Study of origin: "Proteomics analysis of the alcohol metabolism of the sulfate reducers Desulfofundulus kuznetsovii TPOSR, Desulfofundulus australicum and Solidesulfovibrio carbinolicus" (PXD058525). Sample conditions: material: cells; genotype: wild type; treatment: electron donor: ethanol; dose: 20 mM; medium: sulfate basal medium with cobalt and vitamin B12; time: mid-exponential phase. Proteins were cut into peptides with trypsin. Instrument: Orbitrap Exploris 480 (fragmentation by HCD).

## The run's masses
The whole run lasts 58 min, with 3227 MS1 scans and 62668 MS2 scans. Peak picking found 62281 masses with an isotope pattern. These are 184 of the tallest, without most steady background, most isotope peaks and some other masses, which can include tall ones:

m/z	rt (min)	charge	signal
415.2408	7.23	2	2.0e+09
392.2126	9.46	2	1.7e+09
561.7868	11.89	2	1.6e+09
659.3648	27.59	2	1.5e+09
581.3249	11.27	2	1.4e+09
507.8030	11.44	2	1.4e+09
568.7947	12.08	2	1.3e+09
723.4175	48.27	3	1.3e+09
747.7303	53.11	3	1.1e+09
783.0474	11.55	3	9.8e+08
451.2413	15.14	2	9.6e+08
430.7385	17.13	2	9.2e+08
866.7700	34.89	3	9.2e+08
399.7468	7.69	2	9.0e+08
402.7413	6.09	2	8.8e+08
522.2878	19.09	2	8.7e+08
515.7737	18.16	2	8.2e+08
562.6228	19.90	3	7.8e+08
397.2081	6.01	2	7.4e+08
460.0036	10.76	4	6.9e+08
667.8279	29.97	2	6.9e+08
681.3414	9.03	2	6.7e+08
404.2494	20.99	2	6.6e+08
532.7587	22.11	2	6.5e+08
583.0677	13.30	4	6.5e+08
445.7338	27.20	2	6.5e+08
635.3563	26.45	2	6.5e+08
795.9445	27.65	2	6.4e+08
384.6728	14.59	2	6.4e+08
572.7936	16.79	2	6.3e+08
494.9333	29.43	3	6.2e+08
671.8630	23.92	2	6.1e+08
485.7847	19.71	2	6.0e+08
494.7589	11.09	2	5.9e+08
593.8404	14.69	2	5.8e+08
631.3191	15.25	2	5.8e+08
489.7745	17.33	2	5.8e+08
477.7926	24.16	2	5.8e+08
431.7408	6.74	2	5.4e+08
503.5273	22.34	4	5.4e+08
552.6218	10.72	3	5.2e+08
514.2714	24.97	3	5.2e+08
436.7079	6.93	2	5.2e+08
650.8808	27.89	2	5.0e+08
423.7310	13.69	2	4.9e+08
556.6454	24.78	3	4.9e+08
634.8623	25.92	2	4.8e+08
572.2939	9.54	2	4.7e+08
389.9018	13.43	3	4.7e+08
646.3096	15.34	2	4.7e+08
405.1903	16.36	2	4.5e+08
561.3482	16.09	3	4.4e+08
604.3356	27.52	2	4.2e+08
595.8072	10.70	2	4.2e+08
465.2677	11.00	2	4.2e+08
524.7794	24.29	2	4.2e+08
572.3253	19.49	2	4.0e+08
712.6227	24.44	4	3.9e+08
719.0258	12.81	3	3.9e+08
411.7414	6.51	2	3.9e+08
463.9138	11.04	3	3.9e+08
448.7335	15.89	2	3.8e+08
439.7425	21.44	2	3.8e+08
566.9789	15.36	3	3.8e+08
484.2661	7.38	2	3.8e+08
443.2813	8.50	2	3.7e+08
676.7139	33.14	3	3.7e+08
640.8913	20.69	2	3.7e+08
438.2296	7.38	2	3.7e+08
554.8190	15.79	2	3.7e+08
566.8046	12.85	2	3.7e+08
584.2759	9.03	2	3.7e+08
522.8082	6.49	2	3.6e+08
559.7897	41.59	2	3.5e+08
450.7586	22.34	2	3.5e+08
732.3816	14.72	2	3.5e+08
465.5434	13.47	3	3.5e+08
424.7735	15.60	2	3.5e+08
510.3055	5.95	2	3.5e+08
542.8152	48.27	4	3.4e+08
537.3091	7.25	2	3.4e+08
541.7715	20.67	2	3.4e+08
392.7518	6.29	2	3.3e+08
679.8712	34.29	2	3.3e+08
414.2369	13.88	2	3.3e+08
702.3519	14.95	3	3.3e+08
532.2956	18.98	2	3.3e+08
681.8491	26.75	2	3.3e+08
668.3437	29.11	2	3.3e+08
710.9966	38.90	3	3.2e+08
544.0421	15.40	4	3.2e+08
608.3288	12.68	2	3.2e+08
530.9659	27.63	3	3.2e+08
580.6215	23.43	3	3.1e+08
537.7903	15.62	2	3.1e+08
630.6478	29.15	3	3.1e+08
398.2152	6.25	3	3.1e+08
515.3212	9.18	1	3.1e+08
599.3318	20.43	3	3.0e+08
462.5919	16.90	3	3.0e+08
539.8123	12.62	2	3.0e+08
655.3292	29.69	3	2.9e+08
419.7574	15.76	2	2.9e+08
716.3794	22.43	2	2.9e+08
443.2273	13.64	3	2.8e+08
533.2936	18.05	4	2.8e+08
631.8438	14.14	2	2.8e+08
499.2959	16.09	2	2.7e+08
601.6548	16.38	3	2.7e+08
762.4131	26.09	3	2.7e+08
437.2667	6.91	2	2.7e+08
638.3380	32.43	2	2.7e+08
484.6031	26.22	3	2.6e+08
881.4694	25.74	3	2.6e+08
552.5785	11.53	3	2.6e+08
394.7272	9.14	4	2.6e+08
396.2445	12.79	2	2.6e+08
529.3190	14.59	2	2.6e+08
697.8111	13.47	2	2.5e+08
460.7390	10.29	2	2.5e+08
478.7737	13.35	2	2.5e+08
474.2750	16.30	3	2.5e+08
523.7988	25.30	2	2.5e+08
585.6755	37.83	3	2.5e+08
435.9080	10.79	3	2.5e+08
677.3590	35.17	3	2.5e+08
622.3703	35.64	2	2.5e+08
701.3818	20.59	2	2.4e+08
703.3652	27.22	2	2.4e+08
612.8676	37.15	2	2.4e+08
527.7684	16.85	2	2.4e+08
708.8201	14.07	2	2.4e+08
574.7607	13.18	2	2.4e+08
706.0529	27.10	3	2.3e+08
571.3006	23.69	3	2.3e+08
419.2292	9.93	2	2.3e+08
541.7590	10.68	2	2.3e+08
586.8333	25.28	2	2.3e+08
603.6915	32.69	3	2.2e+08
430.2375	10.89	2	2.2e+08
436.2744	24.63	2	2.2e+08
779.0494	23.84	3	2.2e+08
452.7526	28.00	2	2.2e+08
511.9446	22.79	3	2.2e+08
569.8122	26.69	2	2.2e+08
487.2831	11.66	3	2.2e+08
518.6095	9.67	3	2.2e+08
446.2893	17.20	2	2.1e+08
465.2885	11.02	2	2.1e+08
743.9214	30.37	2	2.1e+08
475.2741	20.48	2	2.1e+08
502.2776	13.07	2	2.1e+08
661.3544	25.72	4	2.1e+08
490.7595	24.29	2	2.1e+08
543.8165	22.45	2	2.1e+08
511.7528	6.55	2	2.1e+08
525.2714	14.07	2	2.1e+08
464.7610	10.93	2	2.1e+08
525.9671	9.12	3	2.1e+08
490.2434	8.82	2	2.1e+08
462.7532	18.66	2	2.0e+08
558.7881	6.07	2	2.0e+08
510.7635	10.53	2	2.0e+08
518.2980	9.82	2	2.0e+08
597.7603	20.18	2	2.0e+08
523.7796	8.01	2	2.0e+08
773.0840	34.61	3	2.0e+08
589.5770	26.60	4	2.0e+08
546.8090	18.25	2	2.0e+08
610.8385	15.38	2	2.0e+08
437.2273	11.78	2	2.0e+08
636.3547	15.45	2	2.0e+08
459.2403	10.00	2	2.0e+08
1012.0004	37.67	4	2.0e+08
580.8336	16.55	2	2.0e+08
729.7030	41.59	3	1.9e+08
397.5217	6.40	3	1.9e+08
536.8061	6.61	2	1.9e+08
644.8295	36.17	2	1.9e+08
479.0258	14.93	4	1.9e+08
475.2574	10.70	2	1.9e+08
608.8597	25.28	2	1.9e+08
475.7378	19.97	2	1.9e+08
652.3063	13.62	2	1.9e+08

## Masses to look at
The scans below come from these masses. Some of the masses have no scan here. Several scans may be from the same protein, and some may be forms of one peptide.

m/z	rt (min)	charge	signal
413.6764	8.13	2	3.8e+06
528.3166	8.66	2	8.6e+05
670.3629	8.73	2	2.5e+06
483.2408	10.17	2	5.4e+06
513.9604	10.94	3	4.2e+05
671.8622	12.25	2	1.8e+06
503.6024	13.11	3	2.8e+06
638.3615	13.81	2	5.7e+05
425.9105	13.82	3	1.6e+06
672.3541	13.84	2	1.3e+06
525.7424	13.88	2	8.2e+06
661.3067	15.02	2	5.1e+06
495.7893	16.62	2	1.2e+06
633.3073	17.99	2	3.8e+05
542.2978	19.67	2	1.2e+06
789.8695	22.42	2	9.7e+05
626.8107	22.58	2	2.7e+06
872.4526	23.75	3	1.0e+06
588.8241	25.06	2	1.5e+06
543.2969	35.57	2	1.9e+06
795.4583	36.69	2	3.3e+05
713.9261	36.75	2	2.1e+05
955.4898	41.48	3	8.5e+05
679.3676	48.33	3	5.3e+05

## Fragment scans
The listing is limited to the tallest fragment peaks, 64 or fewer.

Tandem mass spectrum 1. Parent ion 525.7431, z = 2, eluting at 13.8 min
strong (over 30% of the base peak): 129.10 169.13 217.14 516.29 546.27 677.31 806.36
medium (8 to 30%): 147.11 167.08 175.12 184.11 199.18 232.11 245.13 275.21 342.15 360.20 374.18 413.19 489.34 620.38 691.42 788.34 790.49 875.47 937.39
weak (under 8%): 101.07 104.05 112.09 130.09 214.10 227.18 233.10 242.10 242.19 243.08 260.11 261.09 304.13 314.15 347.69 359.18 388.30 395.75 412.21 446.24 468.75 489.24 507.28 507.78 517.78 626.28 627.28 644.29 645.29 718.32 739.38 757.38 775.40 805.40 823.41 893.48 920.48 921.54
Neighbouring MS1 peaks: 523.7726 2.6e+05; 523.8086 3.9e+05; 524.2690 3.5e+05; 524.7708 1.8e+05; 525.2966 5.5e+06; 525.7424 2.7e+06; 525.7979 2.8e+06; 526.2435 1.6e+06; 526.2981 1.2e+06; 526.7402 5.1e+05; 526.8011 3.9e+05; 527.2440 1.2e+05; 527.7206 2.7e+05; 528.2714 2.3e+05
Annotated peaks: 175.12 is y1, 360.20 is y3, 489.24 is y4, 546.27 is y5, 677.31 is y6, 806.36 is y7, 937.39 is y8, 245.13 is b2, 374.18 is b3, 788.34 is y7-H2O, 217.14 is a2, 233.10 is int(ME-CO), 243.08 is int(ME-H2O), 261.09 is int(ME), 101.07 is immonium Q, 104.05 is immonium M, 112.09 is immonium R-NH3
Match: LMEMGEGQR
Conf.: very strong, 99%
Alternative assignments: n/a
From: Type I-C CRISPR-associated protein Cas7/Csd2 (cas7c, A0A4P6HPD2, Solidesulfovibrio carbinolicus)
Further peaks fit a co-eluting peptide: QMVAMTLKK (2+), giving 147.11 is y1, 260.11 is b2, 275.21 is y2, 359.18 is b3, 388.30 is y3, 489.34 is y4, 620.38 is y5, 691.42 is y6, 790.49 is y7, 921.54 is y8

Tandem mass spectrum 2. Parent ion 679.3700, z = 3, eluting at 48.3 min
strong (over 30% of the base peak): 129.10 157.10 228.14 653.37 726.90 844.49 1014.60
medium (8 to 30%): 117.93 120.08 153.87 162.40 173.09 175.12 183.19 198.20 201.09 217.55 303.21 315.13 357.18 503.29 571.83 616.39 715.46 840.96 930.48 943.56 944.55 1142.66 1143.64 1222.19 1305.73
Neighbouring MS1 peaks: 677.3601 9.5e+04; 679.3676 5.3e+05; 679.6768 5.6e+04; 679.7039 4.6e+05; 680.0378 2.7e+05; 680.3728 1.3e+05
Annotated peaks: no assignments
Match: none found

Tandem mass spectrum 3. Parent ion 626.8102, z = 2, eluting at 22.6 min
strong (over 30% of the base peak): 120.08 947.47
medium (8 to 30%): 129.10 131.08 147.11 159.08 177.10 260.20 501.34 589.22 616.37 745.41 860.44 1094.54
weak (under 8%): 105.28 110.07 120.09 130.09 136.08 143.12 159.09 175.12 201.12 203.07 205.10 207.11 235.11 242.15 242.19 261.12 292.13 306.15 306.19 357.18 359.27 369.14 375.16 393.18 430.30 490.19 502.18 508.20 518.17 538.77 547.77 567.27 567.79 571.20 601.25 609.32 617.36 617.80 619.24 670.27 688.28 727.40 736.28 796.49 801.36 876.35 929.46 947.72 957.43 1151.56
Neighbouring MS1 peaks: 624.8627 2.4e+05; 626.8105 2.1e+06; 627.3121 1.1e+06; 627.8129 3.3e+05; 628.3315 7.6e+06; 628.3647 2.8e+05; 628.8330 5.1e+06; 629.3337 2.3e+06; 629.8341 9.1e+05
Annotated peaks: 147.11 is y1, 260.20 is y2, 359.27 is y3, 430.30 is y4, 501.34 is y5, 616.37 is y6, 745.41 is y7, 860.44 is y8, 947.47 is y9, 1094.54 is y10, 547.77 is y10²⁺, 1151.56 is y11, 159.08 is b2, 306.15 is b3, 393.18 is b4, 508.20 is b5, 129.10 is y1-H2O, 130.09 is y1-NH3, 242.19 is y2-H2O, 727.40 is y7-H2O, 929.46 is y9-H2O, 538.77 is y10-H2O²⁺, 567.27 is y11-H2O²⁺, 375.16 is b4-H2O, 490.19 is b5-H2O, 619.24 is b6-H2O, 876.35 is b9-H2O, 131.08 is a2, 617.80 is precursor-H2O²⁺, 177.10 is int(GF-CO), 203.07 is int(SD), 205.10 is int(GF), 207.11 is int(FS-CO), 235.11 is int(FS), 242.15 is int(AAV), 292.13 is int(GFS), 357.18 is int(DAAV), 120.08 is immonium F
Match: TGFSDEDAAVLK
Conf.: very strong, 99%
Alternative assignments: n/a
From: Type I-C CRISPR-associated protein Cas7/Csd2 (cas7c, A0A4P6HPD2, Solidesulfovibrio carbinolicus)

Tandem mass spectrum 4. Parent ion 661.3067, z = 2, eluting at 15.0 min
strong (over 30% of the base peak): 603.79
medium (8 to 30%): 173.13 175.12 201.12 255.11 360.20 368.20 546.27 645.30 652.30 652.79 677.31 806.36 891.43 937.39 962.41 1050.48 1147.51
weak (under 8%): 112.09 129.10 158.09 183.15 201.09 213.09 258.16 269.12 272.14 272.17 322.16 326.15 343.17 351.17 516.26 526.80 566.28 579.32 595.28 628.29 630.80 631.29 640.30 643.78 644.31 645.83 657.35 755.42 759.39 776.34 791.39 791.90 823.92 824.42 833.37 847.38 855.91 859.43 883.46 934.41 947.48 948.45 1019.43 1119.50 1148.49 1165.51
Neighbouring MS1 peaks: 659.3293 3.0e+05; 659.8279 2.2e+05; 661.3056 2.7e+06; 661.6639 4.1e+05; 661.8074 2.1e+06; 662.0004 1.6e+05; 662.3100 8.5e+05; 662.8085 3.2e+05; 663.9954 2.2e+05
Against scan 1, this peptide measures about 271.13 Da heavier. Shared peaks include scan 1's y1, y3, y5, y6, y7 and y8. Moved by the same mass: that scan's b2 to 516.26 (b4 here), b3 to 645.30 (b5 here).
Annotated peaks: 175.12 is y1, 360.20 is y3, 546.27 is y5, 677.31 is y6, 806.36 is y7, 937.39 is y8, 1050.48 is y9, 603.79 is y10²⁺, 272.14 is b2, 516.26 is b4, 645.30 is b5, 776.34 is b6, 833.37 is b7, 962.41 is b8, 1019.43 is b9, 158.09 is y1-NH3, 343.17 is y3-NH3, 595.28 is y10-NH3²⁺, 255.11 is b2-NH3, 368.20 is b3-NH3, 934.41 is a8, 652.30 is precursor-H2O²⁺, 652.79 is precursor-NH3²⁺, 112.09 is immonium R-NH3
Match: DRLMEMGEGQR
Conf.: very strong, 99%
Alternative assignments: n/a
From: Type I-C CRISPR-associated protein Cas7/Csd2 (cas7c, A0A4P6HPD2, Solidesulfovibrio carbinolicus)

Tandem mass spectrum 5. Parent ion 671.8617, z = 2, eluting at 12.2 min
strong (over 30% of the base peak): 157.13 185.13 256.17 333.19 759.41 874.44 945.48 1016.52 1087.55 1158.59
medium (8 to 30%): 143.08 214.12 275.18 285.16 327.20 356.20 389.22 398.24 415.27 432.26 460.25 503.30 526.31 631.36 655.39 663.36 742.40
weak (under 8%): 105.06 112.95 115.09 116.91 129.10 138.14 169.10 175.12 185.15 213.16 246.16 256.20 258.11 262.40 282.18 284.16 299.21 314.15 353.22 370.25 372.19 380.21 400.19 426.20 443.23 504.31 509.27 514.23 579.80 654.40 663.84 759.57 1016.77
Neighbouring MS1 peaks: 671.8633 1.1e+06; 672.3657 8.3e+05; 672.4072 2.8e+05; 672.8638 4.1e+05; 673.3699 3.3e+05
Annotated peaks: 175.12 is y1, 246.16 is y2, 333.19 is y3, 432.26 is y4, 503.30 is y5, 631.36 is y6, 759.41 is y7, 380.21 is y7²⁺, 874.44 is y8, 945.48 is y9, 1016.52 is y10, 1087.55 is y11, 1158.59 is y12, 579.80 is y12²⁺, 185.13 is b2, 256.17 is b3, 327.20 is b4, 398.24 is b5, 742.40 is y7-NH3, 157.13 is a2, 370.25 is a5, 115.09 is int(AA-CO), 143.08 is int(AA), 214.12 is int(AAA), 258.11 is int(AAD), 285.16 is int(AAAA)
Match: AIAAAADQQAVSAR
Conf.: very strong, 99%
Alternative assignments: n/a
From: Chemotaxis protein (C3Y92_14070, A0A4P6HNE6, Solidesulfovibrio carbinolicus)

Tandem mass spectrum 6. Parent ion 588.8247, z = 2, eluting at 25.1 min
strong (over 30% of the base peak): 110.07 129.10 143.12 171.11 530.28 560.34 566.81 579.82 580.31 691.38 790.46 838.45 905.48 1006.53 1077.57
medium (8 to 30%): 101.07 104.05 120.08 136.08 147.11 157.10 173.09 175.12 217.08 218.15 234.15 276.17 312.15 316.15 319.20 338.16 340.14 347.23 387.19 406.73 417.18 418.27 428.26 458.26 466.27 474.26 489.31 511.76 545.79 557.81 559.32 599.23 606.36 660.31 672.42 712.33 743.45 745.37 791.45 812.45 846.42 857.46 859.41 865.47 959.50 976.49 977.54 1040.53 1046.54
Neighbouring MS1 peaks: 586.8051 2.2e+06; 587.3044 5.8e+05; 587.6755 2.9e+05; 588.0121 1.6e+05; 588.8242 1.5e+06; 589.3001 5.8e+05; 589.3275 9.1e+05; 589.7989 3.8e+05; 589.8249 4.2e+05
Annotated peaks: 147.11 is y1, 234.15 is y2, 347.23 is y3, 418.27 is y4, 489.31 is y5, 560.34 is y6, 691.38 is y7, 790.46 is y8, 905.48 is y9, 1006.53 is y10, 1077.57 is y11, 171.11 is b2, 387.19 is b4, 129.10 is y1-H2O, 530.28 is y11-H2O²⁺, 143.12 is a2, 579.82 is precursor-H2O²⁺, 580.31 is precursor-NH3²⁺, 173.09 is int(AT), 217.08 is int(TD), 316.15 is int(TDV), 417.18 is int(DVMA), 104.05 is immonium M
Match: VATDVMAAALSK
Conf.: very strong, 99%
Alternative assignments: n/a
From: Chemotaxis protein (C3Y92_14070, A0A4P6HNE6, Solidesulfovibrio carbinolicus)

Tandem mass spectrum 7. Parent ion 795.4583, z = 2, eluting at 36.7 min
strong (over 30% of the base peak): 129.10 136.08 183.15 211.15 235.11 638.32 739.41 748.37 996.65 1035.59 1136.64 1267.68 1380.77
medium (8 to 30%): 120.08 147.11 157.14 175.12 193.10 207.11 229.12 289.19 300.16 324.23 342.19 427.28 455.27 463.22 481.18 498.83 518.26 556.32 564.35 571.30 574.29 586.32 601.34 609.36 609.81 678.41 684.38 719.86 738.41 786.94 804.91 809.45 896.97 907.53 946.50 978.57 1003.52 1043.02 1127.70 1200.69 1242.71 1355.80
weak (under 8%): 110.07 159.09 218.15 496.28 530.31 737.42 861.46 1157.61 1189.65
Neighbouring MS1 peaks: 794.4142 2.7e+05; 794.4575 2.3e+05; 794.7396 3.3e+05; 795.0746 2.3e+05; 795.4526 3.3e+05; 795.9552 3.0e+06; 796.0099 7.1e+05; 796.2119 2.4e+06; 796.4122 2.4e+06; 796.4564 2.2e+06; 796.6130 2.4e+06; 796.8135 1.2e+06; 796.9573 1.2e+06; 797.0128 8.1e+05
Annotated peaks: 147.11 is y1, 996.65 is y9, 498.83 is y9²⁺, 1127.70 is y10, 564.35 is y10²⁺, 1242.71 is y11, 1355.80 is y12, 678.41 is y12²⁺, 235.11 is b2, 463.22 is b4, 129.10 is y1-H2O, 207.11 is a2, 786.94 is precursor-NH3²⁺, 300.16 is int(ALD), 496.28 is int(PVEGL), 609.36 is int(PVEGLI), 136.08 is immonium Y
Match: YALDMPVEGLIIKK
Conf.: moderate, 80%
Alternative assignments: n/a
From: Phage repressor protein (C3Y92_11350, A0A4P6HKM5, Solidesulfovibrio carbinolicus), if the peptide is right

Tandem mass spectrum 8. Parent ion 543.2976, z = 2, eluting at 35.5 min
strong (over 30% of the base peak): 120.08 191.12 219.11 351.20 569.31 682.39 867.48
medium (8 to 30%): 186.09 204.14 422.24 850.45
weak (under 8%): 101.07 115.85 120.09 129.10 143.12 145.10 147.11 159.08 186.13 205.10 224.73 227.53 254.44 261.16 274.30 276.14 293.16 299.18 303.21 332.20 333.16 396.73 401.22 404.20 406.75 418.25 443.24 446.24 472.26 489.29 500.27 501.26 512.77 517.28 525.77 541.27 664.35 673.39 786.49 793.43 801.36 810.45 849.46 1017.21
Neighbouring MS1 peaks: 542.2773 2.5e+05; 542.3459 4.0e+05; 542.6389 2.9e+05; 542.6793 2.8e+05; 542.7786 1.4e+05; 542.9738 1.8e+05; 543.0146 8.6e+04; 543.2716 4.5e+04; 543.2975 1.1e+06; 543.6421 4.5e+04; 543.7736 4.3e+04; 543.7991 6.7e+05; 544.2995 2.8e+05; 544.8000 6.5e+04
Annotated peaks: 147.11 is y1, 204.14 is y2, 351.20 is y3, 422.24 is y4, 569.31 is y5, 682.39 is y6, 810.45 is y7, 867.48 is y8, 219.11 is b2, 276.14 is b3, 404.20 is b4, 517.28 is b5, 664.35 is b6, 129.10 is y1-H2O, 186.13 is y2-H2O, 793.43 is y7-NH3, 850.45 is y8-NH3, 191.12 is a2, 489.29 is a5, 186.09 is int(GQ), 205.10 is int(FG), 261.16 is int(LF), 299.18 is int(GQL), 332.20 is int(LFA), 333.16 is int(FGQ), 446.24 is int(FGQL), 101.07 is immonium Q, 120.08 is immonium F
Match: AFGQLFAFGK
Conf.: very strong, 99%
Alternative assignments: n/a
From: Type I-C CRISPR-associated protein Cas7/Csd2 (cas7c, A0A4P6HPD2, Solidesulfovibrio carbinolicus)

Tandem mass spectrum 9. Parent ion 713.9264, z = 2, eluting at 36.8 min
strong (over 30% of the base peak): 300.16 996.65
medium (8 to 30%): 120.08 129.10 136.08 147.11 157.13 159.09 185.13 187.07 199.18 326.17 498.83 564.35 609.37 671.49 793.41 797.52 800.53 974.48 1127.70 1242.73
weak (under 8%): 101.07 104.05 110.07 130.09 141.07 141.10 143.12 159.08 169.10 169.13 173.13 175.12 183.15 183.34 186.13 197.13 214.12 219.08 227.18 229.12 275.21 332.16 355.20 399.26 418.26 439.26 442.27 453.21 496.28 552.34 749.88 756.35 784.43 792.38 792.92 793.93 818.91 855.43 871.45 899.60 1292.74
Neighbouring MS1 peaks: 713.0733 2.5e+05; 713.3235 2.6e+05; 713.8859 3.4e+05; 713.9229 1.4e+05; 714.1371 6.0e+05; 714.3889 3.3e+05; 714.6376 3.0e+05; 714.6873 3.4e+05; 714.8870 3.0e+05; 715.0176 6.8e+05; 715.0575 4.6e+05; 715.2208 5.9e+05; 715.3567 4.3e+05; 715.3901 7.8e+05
Annotated peaks: 147.11 is y1, 275.21 is y2, 671.49 is y6, 800.53 is y7, 899.60 is y8, 996.65 is y9, 498.83 is y9²⁺, 1127.70 is y10, 564.35 is y10²⁺, 1242.73 is y11, 185.13 is b2, 300.16 is b3, 129.10 is y1-H2O, 130.09 is y1-NH3, 157.13 is a2, 159.08 is int(EG-CO), 169.13 is int(PV-CO), 187.07 is int(EG), 197.13 is int(PV), 199.18 is int(LI-CO), 227.18 is int(LI), 229.12 is int(LD), 326.17 is int(PVE), 496.28 is int(PVEGL), 609.37 is int(PVEGLI), 104.05 is immonium M
Match: ALDMPVEGLIIKK
Conf.: very strong, 99%
Alternative assignments: n/a
From: Phage repressor protein (C3Y92_11350, A0A4P6HKM5, Solidesulfovibrio carbinolicus)

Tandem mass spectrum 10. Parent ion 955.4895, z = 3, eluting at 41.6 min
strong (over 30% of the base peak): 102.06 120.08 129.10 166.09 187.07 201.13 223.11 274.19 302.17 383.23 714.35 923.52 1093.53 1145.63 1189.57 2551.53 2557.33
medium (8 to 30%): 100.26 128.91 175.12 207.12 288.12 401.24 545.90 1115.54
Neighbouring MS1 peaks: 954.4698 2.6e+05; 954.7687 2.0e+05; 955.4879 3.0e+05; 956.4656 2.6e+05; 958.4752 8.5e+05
Annotated peaks: 166.09 is y1, 223.11 is y2, 1145.63 is y11, 201.13 is b2, 302.17 is b3, 401.24 is b4, 383.23 is b4-H2O, 1115.54 is b11-H2O, 187.07 is int(GE), 102.06 is immonium E, 120.08 is immonium F
Match: SLTVNPDGSYVLDGEATPGLKADVLEGF
Conf.: strong, 90%
Alternative assignments: n/a
From: Type I-C CRISPR-associated protein Cas7/Csd2 (cas7c, A0A4P6HPD2, Solidesulfovibrio carbinolicus)

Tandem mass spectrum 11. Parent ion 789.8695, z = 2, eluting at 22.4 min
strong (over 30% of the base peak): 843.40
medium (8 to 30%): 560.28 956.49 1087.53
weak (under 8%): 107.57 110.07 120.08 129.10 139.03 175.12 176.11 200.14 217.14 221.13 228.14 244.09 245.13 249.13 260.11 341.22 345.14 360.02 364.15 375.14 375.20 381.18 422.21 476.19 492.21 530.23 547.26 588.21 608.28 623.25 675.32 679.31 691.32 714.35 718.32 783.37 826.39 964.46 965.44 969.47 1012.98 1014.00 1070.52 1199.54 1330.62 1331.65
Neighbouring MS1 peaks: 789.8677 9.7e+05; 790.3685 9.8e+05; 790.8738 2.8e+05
Annotated peaks: 175.12 is y1, 375.20 is y3, 560.28 is y5, 675.32 is y6, 843.40 is y8, 422.21 is y8²⁺, 956.49 is y9, 1087.53 is y10, 1330.62 is y12, 249.13 is b2, 364.15 is b3, 492.21 is b4, 623.25 is b5, 718.32 is b6-H2O, 221.13 is a2, 244.09 is int(DQ), 260.11 is int(QM), 345.14 is int(TDQ), 375.14 is int(DQM), 476.19 is int(TDQM), 120.08 is immonium F
Match: FTDQMLPADNAAER
Conf.: very strong, 99%
Alternative assignments: n/a
From: Phage repressor protein (C3Y92_11350, A0A4P6HKM5, Solidesulfovibrio carbinolicus)

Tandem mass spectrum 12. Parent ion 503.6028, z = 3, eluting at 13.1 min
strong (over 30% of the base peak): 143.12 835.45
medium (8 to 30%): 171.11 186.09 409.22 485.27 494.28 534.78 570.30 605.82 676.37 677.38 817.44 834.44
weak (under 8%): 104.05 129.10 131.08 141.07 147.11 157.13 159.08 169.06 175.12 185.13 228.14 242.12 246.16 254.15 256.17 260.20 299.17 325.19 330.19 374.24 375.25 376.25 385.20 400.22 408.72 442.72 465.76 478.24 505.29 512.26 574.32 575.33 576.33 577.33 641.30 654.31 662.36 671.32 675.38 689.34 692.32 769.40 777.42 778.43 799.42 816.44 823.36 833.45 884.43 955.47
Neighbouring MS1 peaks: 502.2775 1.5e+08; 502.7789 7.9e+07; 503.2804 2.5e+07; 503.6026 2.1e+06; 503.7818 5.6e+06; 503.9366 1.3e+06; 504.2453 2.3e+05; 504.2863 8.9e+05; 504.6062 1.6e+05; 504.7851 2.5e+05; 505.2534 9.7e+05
Annotated peaks: 175.12 is y1, 246.16 is y2, 512.26 is y4, 641.30 is y5, 769.40 is y6, 385.20 is y6²⁺, 884.43 is y7, 442.72 is y7²⁺, 955.47 is y8, 478.24 is y8²⁺, 534.78 is y9²⁺, 570.30 is y10²⁺, 605.82 is y11²⁺, 662.36 is y12²⁺, 186.09 is b2, 299.17 is b3, 169.06 is b2-NH3, 256.17 is int(LAA)
Match: ANLAALADKEHEAR
Conf.: very strong, 99%
Alternative assignments: n/a
From: Chemotaxis protein (C3Y92_14070, A0A4P6HNE6, Solidesulfovibrio carbinolicus)
Further peaks fit a co-eluting peptide: GIGTTAENLK (2+), giving 147.11 is y1, 171.11 is b2, 228.14 is b3, 260.20 is y2, 374.24 is y3, 574.32 is y5, 675.38 is y6, 833.45 is y8

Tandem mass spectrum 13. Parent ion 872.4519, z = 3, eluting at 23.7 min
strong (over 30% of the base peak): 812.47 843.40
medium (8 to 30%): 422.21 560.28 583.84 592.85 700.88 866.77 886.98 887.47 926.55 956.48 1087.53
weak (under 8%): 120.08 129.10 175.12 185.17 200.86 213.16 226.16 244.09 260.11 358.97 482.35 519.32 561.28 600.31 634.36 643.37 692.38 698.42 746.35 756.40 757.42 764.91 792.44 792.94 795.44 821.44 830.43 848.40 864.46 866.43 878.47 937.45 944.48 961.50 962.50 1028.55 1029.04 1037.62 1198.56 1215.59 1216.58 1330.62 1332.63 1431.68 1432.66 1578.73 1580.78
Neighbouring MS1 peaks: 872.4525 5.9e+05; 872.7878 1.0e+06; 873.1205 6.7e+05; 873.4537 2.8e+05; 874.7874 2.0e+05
Compared with scan 11, this peptide measures about 1036.61 Da heavier. The peaks in common include scan 11's y1, y5, y8, y8²⁺, y9, y10 and y12.
Annotated peaks: 175.12 is y1, 560.28 is y5, 746.35 is y7, 843.40 is y8, 422.21 is y8²⁺, 956.48 is y9, 1087.53 is y10, 1215.59 is y11, 1330.62 is y12, 1431.68 is y13, 1578.73 is y14, 213.16 is b2, 482.35 is b4, 698.42 is b6, 812.47 is b7, 1037.62 is b9, 519.32 is b9²⁺, 592.85 is b10²⁺, 643.37 is b11²⁺, 700.88 is b12²⁺, 764.91 is b13²⁺, 830.43 is b14²⁺, 886.98 is b15²⁺, 1028.55 is b18²⁺, 1198.56 is y11-NH3, 795.44 is b7-NH3, 583.84 is b10-H2O²⁺, 634.36 is b11-H2O²⁺, 692.38 is b12-NH3²⁺, 756.40 is b13-NH3²⁺, 821.44 is b14-H2O²⁺, 878.47 is b15-NH3²⁺, 962.50 is b17-NH3²⁺, 185.17 is a2, 866.43 is precursor-H2O³⁺, 866.77 is precursor-NH3³⁺, 226.16 is int(PK), 244.09 is int(EN), 260.11 is int(QM), 120.08 is immonium F, 1216.58 is y11 M+1
Match: LVLRSENPKFTDQMLPADNAAER
Conf.: very strong, 99%
Alternative assignments: n/a
From: Phage repressor protein (C3Y92_11350, A0A4P6HKM5, Solidesulfovibrio carbinolicus)

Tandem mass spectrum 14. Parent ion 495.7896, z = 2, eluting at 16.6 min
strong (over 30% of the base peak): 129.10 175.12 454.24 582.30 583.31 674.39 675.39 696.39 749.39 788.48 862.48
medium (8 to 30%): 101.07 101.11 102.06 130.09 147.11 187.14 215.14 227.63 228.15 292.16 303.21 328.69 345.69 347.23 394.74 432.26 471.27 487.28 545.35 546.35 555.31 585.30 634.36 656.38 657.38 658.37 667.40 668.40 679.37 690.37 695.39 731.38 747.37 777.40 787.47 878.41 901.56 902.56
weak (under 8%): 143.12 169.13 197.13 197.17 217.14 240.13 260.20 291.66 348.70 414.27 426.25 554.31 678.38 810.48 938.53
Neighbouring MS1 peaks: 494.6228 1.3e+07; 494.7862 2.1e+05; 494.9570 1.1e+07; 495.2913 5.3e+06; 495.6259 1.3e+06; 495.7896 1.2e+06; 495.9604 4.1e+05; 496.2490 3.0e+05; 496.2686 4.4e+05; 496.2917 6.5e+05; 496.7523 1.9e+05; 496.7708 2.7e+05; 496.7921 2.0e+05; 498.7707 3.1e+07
Annotated peaks: 147.11 is y1, 260.20 is y2, 347.23 is y3, 634.36 is y6, 749.39 is y7, 862.48 is y8, 731.38 is b7, 129.10 is y1-H2O, 130.09 is y1-NH3, 215.14 is y4-NH3²⁺, 101.11 is a1, 487.28 is precursor-NH3²⁺
Match: KLDGMVSLK
Conf.: very strong, 99%
Alternative assignments: n/a
From: Type I-C CRISPR-associated protein Cas7/Csd2 (cas7c, A0A4P6HPD2, Solidesulfovibrio carbinolicus)
Further peaks fit a co-eluting peptide: RAPEQIIELEKR (3+), giving 175.12 is y1, 303.21 is y2, 432.26 is y3, 454.24 is b4, 545.35 is y4, 582.30 is b5, 674.39 is y5, 695.39 is b6, 787.47 is y6

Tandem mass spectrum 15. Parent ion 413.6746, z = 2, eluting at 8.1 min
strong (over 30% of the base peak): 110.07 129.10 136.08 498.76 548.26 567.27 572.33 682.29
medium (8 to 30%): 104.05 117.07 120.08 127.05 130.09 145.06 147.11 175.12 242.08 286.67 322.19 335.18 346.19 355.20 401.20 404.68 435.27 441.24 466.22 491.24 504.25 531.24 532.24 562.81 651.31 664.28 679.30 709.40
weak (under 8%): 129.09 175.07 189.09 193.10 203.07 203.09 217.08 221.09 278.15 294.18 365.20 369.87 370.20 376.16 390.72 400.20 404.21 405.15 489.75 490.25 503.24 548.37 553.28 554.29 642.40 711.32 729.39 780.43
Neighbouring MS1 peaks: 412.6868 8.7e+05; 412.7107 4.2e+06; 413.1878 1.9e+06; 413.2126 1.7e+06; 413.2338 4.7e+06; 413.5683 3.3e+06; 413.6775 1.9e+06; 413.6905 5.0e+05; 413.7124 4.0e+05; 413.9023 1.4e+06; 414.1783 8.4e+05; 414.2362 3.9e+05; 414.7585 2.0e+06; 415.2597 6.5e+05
Annotated peaks: 147.11 is y1, 278.15 is y2, 335.18 is y3, 466.22 is y4, 567.27 is y5, 682.29 is y6, 145.06 is b2, 129.10 is y1-H2O, 130.09 is y1-NH3, 664.28 is y6-H2O, 376.16 is y7-H2O²⁺, 127.05 is b2-H2O, 242.08 is b3-H2O, 117.07 is a2, 404.68 is precursor-H2O²⁺, 405.15 is int(DTMG), 104.05 is immonium M
Match: GSDTMGMK
Conf.: strong, 90%
Alternative assignments: n/a
From: Type I-C CRISPR-associated protein Cas7/Csd2 (cas7c, A0A4P6HPD2, Solidesulfovibrio carbinolicus)
Further peaks fit a co-eluting peptide: LKDTAHHLFR (3+), giving 175.12 is y1, 322.19 is y2, 435.27 is y3, 572.33 is y4, 709.40 is y5, 780.43 is y6

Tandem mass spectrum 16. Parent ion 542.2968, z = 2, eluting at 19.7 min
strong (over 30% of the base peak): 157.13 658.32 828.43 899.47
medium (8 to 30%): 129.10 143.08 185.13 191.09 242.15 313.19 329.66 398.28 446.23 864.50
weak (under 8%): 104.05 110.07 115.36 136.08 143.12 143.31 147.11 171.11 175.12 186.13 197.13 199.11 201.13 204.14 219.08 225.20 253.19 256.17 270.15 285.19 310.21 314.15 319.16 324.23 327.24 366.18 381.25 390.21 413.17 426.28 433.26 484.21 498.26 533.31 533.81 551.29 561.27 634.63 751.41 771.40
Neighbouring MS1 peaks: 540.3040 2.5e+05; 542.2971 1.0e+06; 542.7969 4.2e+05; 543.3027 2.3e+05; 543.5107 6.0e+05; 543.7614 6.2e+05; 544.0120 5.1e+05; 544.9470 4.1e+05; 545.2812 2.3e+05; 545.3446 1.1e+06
Annotated peaks: 175.12 is y1, 446.23 is y4, 561.27 is y5, 658.32 is y6, 329.66 is y6²⁺, 771.40 is y7, 828.43 is y8, 899.47 is y9, 185.13 is b2, 256.17 is b3, 313.19 is b4, 426.28 is b5, 498.26 is y10-NH3²⁺, 157.13 is a2, 285.19 is a4, 398.28 is a5, 143.08 is int(AA), 143.12 is int(GL-CO), 171.11 is int(GL), 242.15 is int(LAG), 413.17 is int(PDEA), 484.21 is int(PDEAA)
Match: ALAGLPDEAAR
Conf.: very strong, 99%
Alternative assignments: n/a
From: Chemotaxis protein (C3Y92_14070, A0A4P6HNE6, Solidesulfovibrio carbinolicus)

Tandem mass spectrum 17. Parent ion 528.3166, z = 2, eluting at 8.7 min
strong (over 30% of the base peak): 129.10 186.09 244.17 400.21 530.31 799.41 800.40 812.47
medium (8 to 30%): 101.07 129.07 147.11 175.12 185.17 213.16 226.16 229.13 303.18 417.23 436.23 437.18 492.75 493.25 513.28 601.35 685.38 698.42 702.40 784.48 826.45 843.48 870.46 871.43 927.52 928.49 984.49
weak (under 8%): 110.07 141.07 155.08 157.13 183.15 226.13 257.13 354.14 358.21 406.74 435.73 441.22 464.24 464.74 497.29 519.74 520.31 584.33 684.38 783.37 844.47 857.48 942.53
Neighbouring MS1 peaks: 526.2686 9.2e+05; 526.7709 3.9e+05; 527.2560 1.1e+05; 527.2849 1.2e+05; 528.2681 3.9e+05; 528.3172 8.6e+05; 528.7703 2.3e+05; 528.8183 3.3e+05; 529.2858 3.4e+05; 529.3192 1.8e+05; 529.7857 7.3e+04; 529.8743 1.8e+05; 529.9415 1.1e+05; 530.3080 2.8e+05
Against scan 13, the neutral mass is about 1559.72 Da lighter. The peaks in common include scan 13's b2, b6 and b7.
Annotated peaks: 147.11 is y1, 244.17 is y2, 358.21 is y3, 843.48 is y7, 942.53 is y8, 213.16 is b2, 698.42 is b6, 812.47 is b7, 406.74 is b7²⁺, 129.10 is y1-H2O, 226.16 is y2-H2O, 826.45 is y7-NH3, 185.17 is a2, 784.48 is a7
Match: LVLRSENPK
Conf.: moderate, 75%
Alternative assignments: n/a
From: Phage repressor protein (C3Y92_11350, A0A4P6HKM5, Solidesulfovibrio carbinolicus), if the peptide is right

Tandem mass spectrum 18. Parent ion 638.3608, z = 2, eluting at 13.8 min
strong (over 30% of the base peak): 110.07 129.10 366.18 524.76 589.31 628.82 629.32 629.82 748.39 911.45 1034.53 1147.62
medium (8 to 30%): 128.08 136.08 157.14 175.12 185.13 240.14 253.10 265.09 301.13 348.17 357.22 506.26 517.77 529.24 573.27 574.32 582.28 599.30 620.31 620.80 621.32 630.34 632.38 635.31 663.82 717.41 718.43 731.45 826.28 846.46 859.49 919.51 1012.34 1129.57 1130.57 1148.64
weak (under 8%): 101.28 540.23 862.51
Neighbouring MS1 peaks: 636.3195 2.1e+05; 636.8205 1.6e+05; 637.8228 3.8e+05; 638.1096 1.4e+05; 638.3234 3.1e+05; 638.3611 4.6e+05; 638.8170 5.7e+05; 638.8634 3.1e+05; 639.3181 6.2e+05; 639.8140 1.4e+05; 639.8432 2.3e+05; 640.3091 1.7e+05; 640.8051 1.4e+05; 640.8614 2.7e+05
Compared with scan 14, the neutral mass is about 285.14 Da heavier. Shifted by that mass: scan 14's y3 to 632.38 (y5 here), y6 to 919.51 (y8 here), y7 to 1034.53 (y9 here), y8 to 1147.62 (y10 here).
Annotated peaks: 175.12 is y1, 632.38 is y5, 731.45 is y6, 919.51 is y8, 1034.53 is y9, 517.77 is y9²⁺, 1147.62 is y10, 574.32 is y10²⁺, 357.22 is y6-H2O²⁺
Match: KLDGMVSLKER
Conf.: very strong, 99%
Alternative assignments: n/a
From: Type I-C CRISPR-associated protein Cas7/Csd2 (cas7c, A0A4P6HPD2, Solidesulfovibrio carbinolicus)
Further peaks fit a co-eluting peptide: LDHYLEETTR (2+), giving 366.18 is b3, 506.26 is y4, 529.24 is b4, 748.39 is y6, 911.45 is y7

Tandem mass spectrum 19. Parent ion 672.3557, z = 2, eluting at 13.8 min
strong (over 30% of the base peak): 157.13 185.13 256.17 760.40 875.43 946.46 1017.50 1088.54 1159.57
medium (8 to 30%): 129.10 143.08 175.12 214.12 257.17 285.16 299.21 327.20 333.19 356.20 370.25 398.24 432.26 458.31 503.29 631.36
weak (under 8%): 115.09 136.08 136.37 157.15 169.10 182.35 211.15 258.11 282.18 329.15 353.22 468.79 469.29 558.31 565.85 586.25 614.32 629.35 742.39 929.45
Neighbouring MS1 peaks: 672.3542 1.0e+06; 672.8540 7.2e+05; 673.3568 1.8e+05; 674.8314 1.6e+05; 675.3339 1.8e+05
Against scan 5, this peptide measures about 0.99 Da heavier. Recurring here: scan 5's b3, b4, b5, y1, y3, y4, y5 and y6. Moved by the same mass: that scan's y7 to 760.40, y8 to 875.43, y9 to 946.46, y10 to 1017.50, y11 to 1088.54.
Annotated peaks: 175.12 is y1, 333.19 is y3, 432.26 is y4, 503.29 is y5, 631.36 is y6, 760.40 is y7, 875.43 is y8, 946.46 is y9, 1017.50 is y10, 1088.54 is y11, 1159.57 is y12, 185.13 is b2, 256.17 is b3, 327.20 is b4, 398.24 is b5, 469.29 is b6, 614.32 is y6-NH3, 742.39 is y7-H2O, 157.13 is a2, 299.21 is a4, 370.25 is a5, 115.09 is int(AA-CO), 143.08 is int(AA), 214.12 is int(AAA), 258.11 is int(Q[Deamidated]Q), 285.16 is int(AAAA)
Match: AIAAAADQ[Deamidated]QAVSAR
Conf.: very strong, 99%
Alternative assignments: n/a
From: Chemotaxis protein (C3Y92_14070, A0A4P6HNE6, Solidesulfovibrio carbinolicus)

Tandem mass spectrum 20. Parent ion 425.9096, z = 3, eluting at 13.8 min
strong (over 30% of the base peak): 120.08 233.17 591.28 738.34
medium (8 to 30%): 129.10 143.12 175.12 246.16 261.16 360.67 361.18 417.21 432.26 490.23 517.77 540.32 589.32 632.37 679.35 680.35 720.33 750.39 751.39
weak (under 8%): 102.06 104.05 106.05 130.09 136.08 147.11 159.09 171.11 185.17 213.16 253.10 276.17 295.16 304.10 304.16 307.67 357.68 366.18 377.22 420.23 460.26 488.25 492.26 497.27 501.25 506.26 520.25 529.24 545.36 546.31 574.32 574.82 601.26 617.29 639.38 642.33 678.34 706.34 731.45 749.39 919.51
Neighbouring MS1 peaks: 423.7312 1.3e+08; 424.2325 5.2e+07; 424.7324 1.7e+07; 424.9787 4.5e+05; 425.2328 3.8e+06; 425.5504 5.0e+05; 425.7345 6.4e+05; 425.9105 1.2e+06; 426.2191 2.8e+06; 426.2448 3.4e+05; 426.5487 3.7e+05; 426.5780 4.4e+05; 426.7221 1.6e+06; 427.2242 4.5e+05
The same neutral mass as scan 18, at another charge and at about the same time. Recurring here: that scan's y1, y5, y6, y8, y9²⁺ and y10²⁺.
Annotated peaks: 175.12 is y1, 304.16 is y2, 432.26 is y3, 632.37 is y5, 731.45 is y6, 919.51 is y8, 460.26 is y8²⁺, 517.77 is y9²⁺, 574.32 is y10²⁺, 357.68 is b7-NH3²⁺, 420.23 is precursor-NH3³⁺, 102.06 is immonium E, 104.05 is immonium M
Match: KLDGMVSLKER
Conf.: strong, 90%
Alternative assignments: n/a
From: Type I-C CRISPR-associated protein Cas7/Csd2 (cas7c, A0A4P6HPD2, Solidesulfovibrio carbinolicus)
Further peaks fit a co-eluting peptide: LDHYLEETTR (3+), giving 276.17 is y2, 366.18 is b3, 377.22 is y3, 506.26 is y4, 529.24 is b4, 642.33 is b5

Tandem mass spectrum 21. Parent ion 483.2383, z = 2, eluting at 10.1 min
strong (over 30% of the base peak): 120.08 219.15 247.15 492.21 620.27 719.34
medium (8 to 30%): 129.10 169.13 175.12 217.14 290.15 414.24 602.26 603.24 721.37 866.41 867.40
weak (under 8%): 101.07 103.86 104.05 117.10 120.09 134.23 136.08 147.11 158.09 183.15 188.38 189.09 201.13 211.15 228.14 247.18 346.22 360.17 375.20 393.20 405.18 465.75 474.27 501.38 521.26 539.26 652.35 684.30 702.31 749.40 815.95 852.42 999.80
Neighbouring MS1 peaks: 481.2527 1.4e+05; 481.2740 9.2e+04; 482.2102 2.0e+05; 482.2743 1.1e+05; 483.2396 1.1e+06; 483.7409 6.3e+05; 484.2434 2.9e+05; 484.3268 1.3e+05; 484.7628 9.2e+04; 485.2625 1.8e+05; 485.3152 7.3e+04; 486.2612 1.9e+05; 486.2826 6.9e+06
Annotated peaks: 175.12 is y1, 290.15 is y2, 405.18 is y3, 492.21 is y4, 620.27 is y5, 719.34 is y6, 360.17 is y6²⁺, 866.41 is y7, 247.15 is b2, 346.22 is b3, 474.27 is b4, 158.09 is y1-NH3, 602.26 is y5-H2O, 603.24 is y5-NH3, 702.31 is y6-NH3, 219.15 is a2, 228.14 is int(VQ), 375.20 is int(FVQ), 101.07 is immonium Q, 120.08 is immonium F
Match: VFVQSDDR
Conf.: strong, 90%
Alternative assignments: n/a
From: Type I-C CRISPR-associated protein Cas7/Csd2 (cas7c, A0A4P6HPD2, Solidesulfovibrio carbinolicus)

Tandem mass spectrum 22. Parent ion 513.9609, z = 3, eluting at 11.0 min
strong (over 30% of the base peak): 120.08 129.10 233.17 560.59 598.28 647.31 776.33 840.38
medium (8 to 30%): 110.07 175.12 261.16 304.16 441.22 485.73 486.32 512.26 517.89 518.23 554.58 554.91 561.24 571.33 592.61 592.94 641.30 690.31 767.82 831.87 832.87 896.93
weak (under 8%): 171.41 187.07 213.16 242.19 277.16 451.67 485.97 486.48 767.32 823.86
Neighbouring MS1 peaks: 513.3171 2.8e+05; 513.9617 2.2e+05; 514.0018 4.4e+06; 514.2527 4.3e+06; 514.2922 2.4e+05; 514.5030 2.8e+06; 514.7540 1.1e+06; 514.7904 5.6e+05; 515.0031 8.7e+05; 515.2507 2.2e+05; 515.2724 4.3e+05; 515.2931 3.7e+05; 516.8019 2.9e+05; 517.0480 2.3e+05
Annotated peaks: no assignments
Match: unassigned

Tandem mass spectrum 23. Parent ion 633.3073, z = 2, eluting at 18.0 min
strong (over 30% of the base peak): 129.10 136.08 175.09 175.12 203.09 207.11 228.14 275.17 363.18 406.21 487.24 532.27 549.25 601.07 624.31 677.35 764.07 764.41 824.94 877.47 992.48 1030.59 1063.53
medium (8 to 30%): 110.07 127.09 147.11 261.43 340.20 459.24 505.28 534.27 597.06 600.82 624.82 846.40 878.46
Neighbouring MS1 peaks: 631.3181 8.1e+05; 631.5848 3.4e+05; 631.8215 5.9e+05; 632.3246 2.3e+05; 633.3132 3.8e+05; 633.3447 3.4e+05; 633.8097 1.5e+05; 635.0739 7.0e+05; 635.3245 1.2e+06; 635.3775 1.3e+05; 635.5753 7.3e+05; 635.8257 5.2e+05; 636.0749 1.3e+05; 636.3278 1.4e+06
Annotated peaks: 175.12 is y1, 363.18 is y3, 549.25 is y5, 677.35 is y6, 877.47 is y8, 992.48 is y9, 1063.53 is y10, 532.27 is y10²⁺, 203.09 is b2, 175.09 is a2, 624.31 is precursor-H2O²⁺
Match: AMADSLKADMGR
Conf.: very strong, 99%
Alternative assignments: n/a
From: Chemotaxis protein (C3Y92_14070, A0A4P6HNE6, Solidesulfovibrio carbinolicus)

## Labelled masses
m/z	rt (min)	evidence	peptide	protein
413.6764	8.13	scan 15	GSDTMGMK	cas7c
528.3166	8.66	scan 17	LVLRSENPK (uncertain)	Phage repressor protein (A0A4P6HKM5), if the peptide is right
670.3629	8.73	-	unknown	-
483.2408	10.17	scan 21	VFVQSDDR	cas7c
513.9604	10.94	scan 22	unknown	-
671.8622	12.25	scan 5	AIAAAADQQAVSAR	Chemotaxis protein (A0A4P6HNE6)
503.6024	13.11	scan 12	ANLAALADKEHEAR	Chemotaxis protein (A0A4P6HNE6)
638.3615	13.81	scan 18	KLDGMVSLKER	cas7c
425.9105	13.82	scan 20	KLDGMVSLKER	cas7c
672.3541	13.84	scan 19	AIAAAADQ[Deamidated]QAVSAR	Chemotaxis protein (A0A4P6HNE6)
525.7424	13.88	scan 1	LMEMGEGQR	cas7c
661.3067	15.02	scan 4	DRLMEMGEGQR	cas7c
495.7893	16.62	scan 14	KLDGMVSLK	cas7c
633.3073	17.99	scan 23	AMADSLKADMGR	Chemotaxis protein (A0A4P6HNE6)
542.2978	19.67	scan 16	ALAGLPDEAAR	Chemotaxis protein (A0A4P6HNE6)
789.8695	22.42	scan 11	FTDQMLPADNAAER	Phage repressor protein (A0A4P6HKM5)
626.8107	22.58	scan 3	TGFSDEDAAVLK	cas7c
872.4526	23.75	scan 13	LVLRSENPKFTDQMLPADNAAER	Phage repressor protein (A0A4P6HKM5)
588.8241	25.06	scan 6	VATDVMAAALSK	Chemotaxis protein (A0A4P6HNE6)
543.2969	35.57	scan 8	AFGQLFAFGK	cas7c
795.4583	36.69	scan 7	YALDMPVEGLIIKK (uncertain)	Phage repressor protein (A0A4P6HKM5), if the peptide is right
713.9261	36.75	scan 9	ALDMPVEGLIIKK	Phage repressor protein (A0A4P6HKM5)
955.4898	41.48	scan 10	SLTVNPDGSYVLDGEATPGLKADVLEGF	cas7c
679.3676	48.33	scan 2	unknown	-

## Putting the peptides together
- Scans 1, 3, 4, 8, 10, 14, 15, 18, 20 and 21: 9 peptides of Type I-C CRISPR-associated protein Cas7/Csd2 (cas7c, A0A4P6HPD2, Solidesulfovibrio carbinolicus). These scans cover residues 51-80, 116-125, 172-179, 201-212 and 257-284 of its 284 residues.
- Scans 5, 6, 12, 16, 19 and 23: 5 peptides of Chemotaxis protein (C3Y92_14070, A0A4P6HNE6, Solidesulfovibrio carbinolicus). These scans cover residues 57-79, 277-290, 410-421 and 540-553 of its 602 residues.
- Scans 9, 11 and 13: 3 peptides of Phage repressor protein (C3Y92_11350, A0A4P6HKM5, Solidesulfovibrio carbinolicus). These scans cover residues 178-190 and 200-222 of its 234 residues. Scans 7 and 17 may belong here too.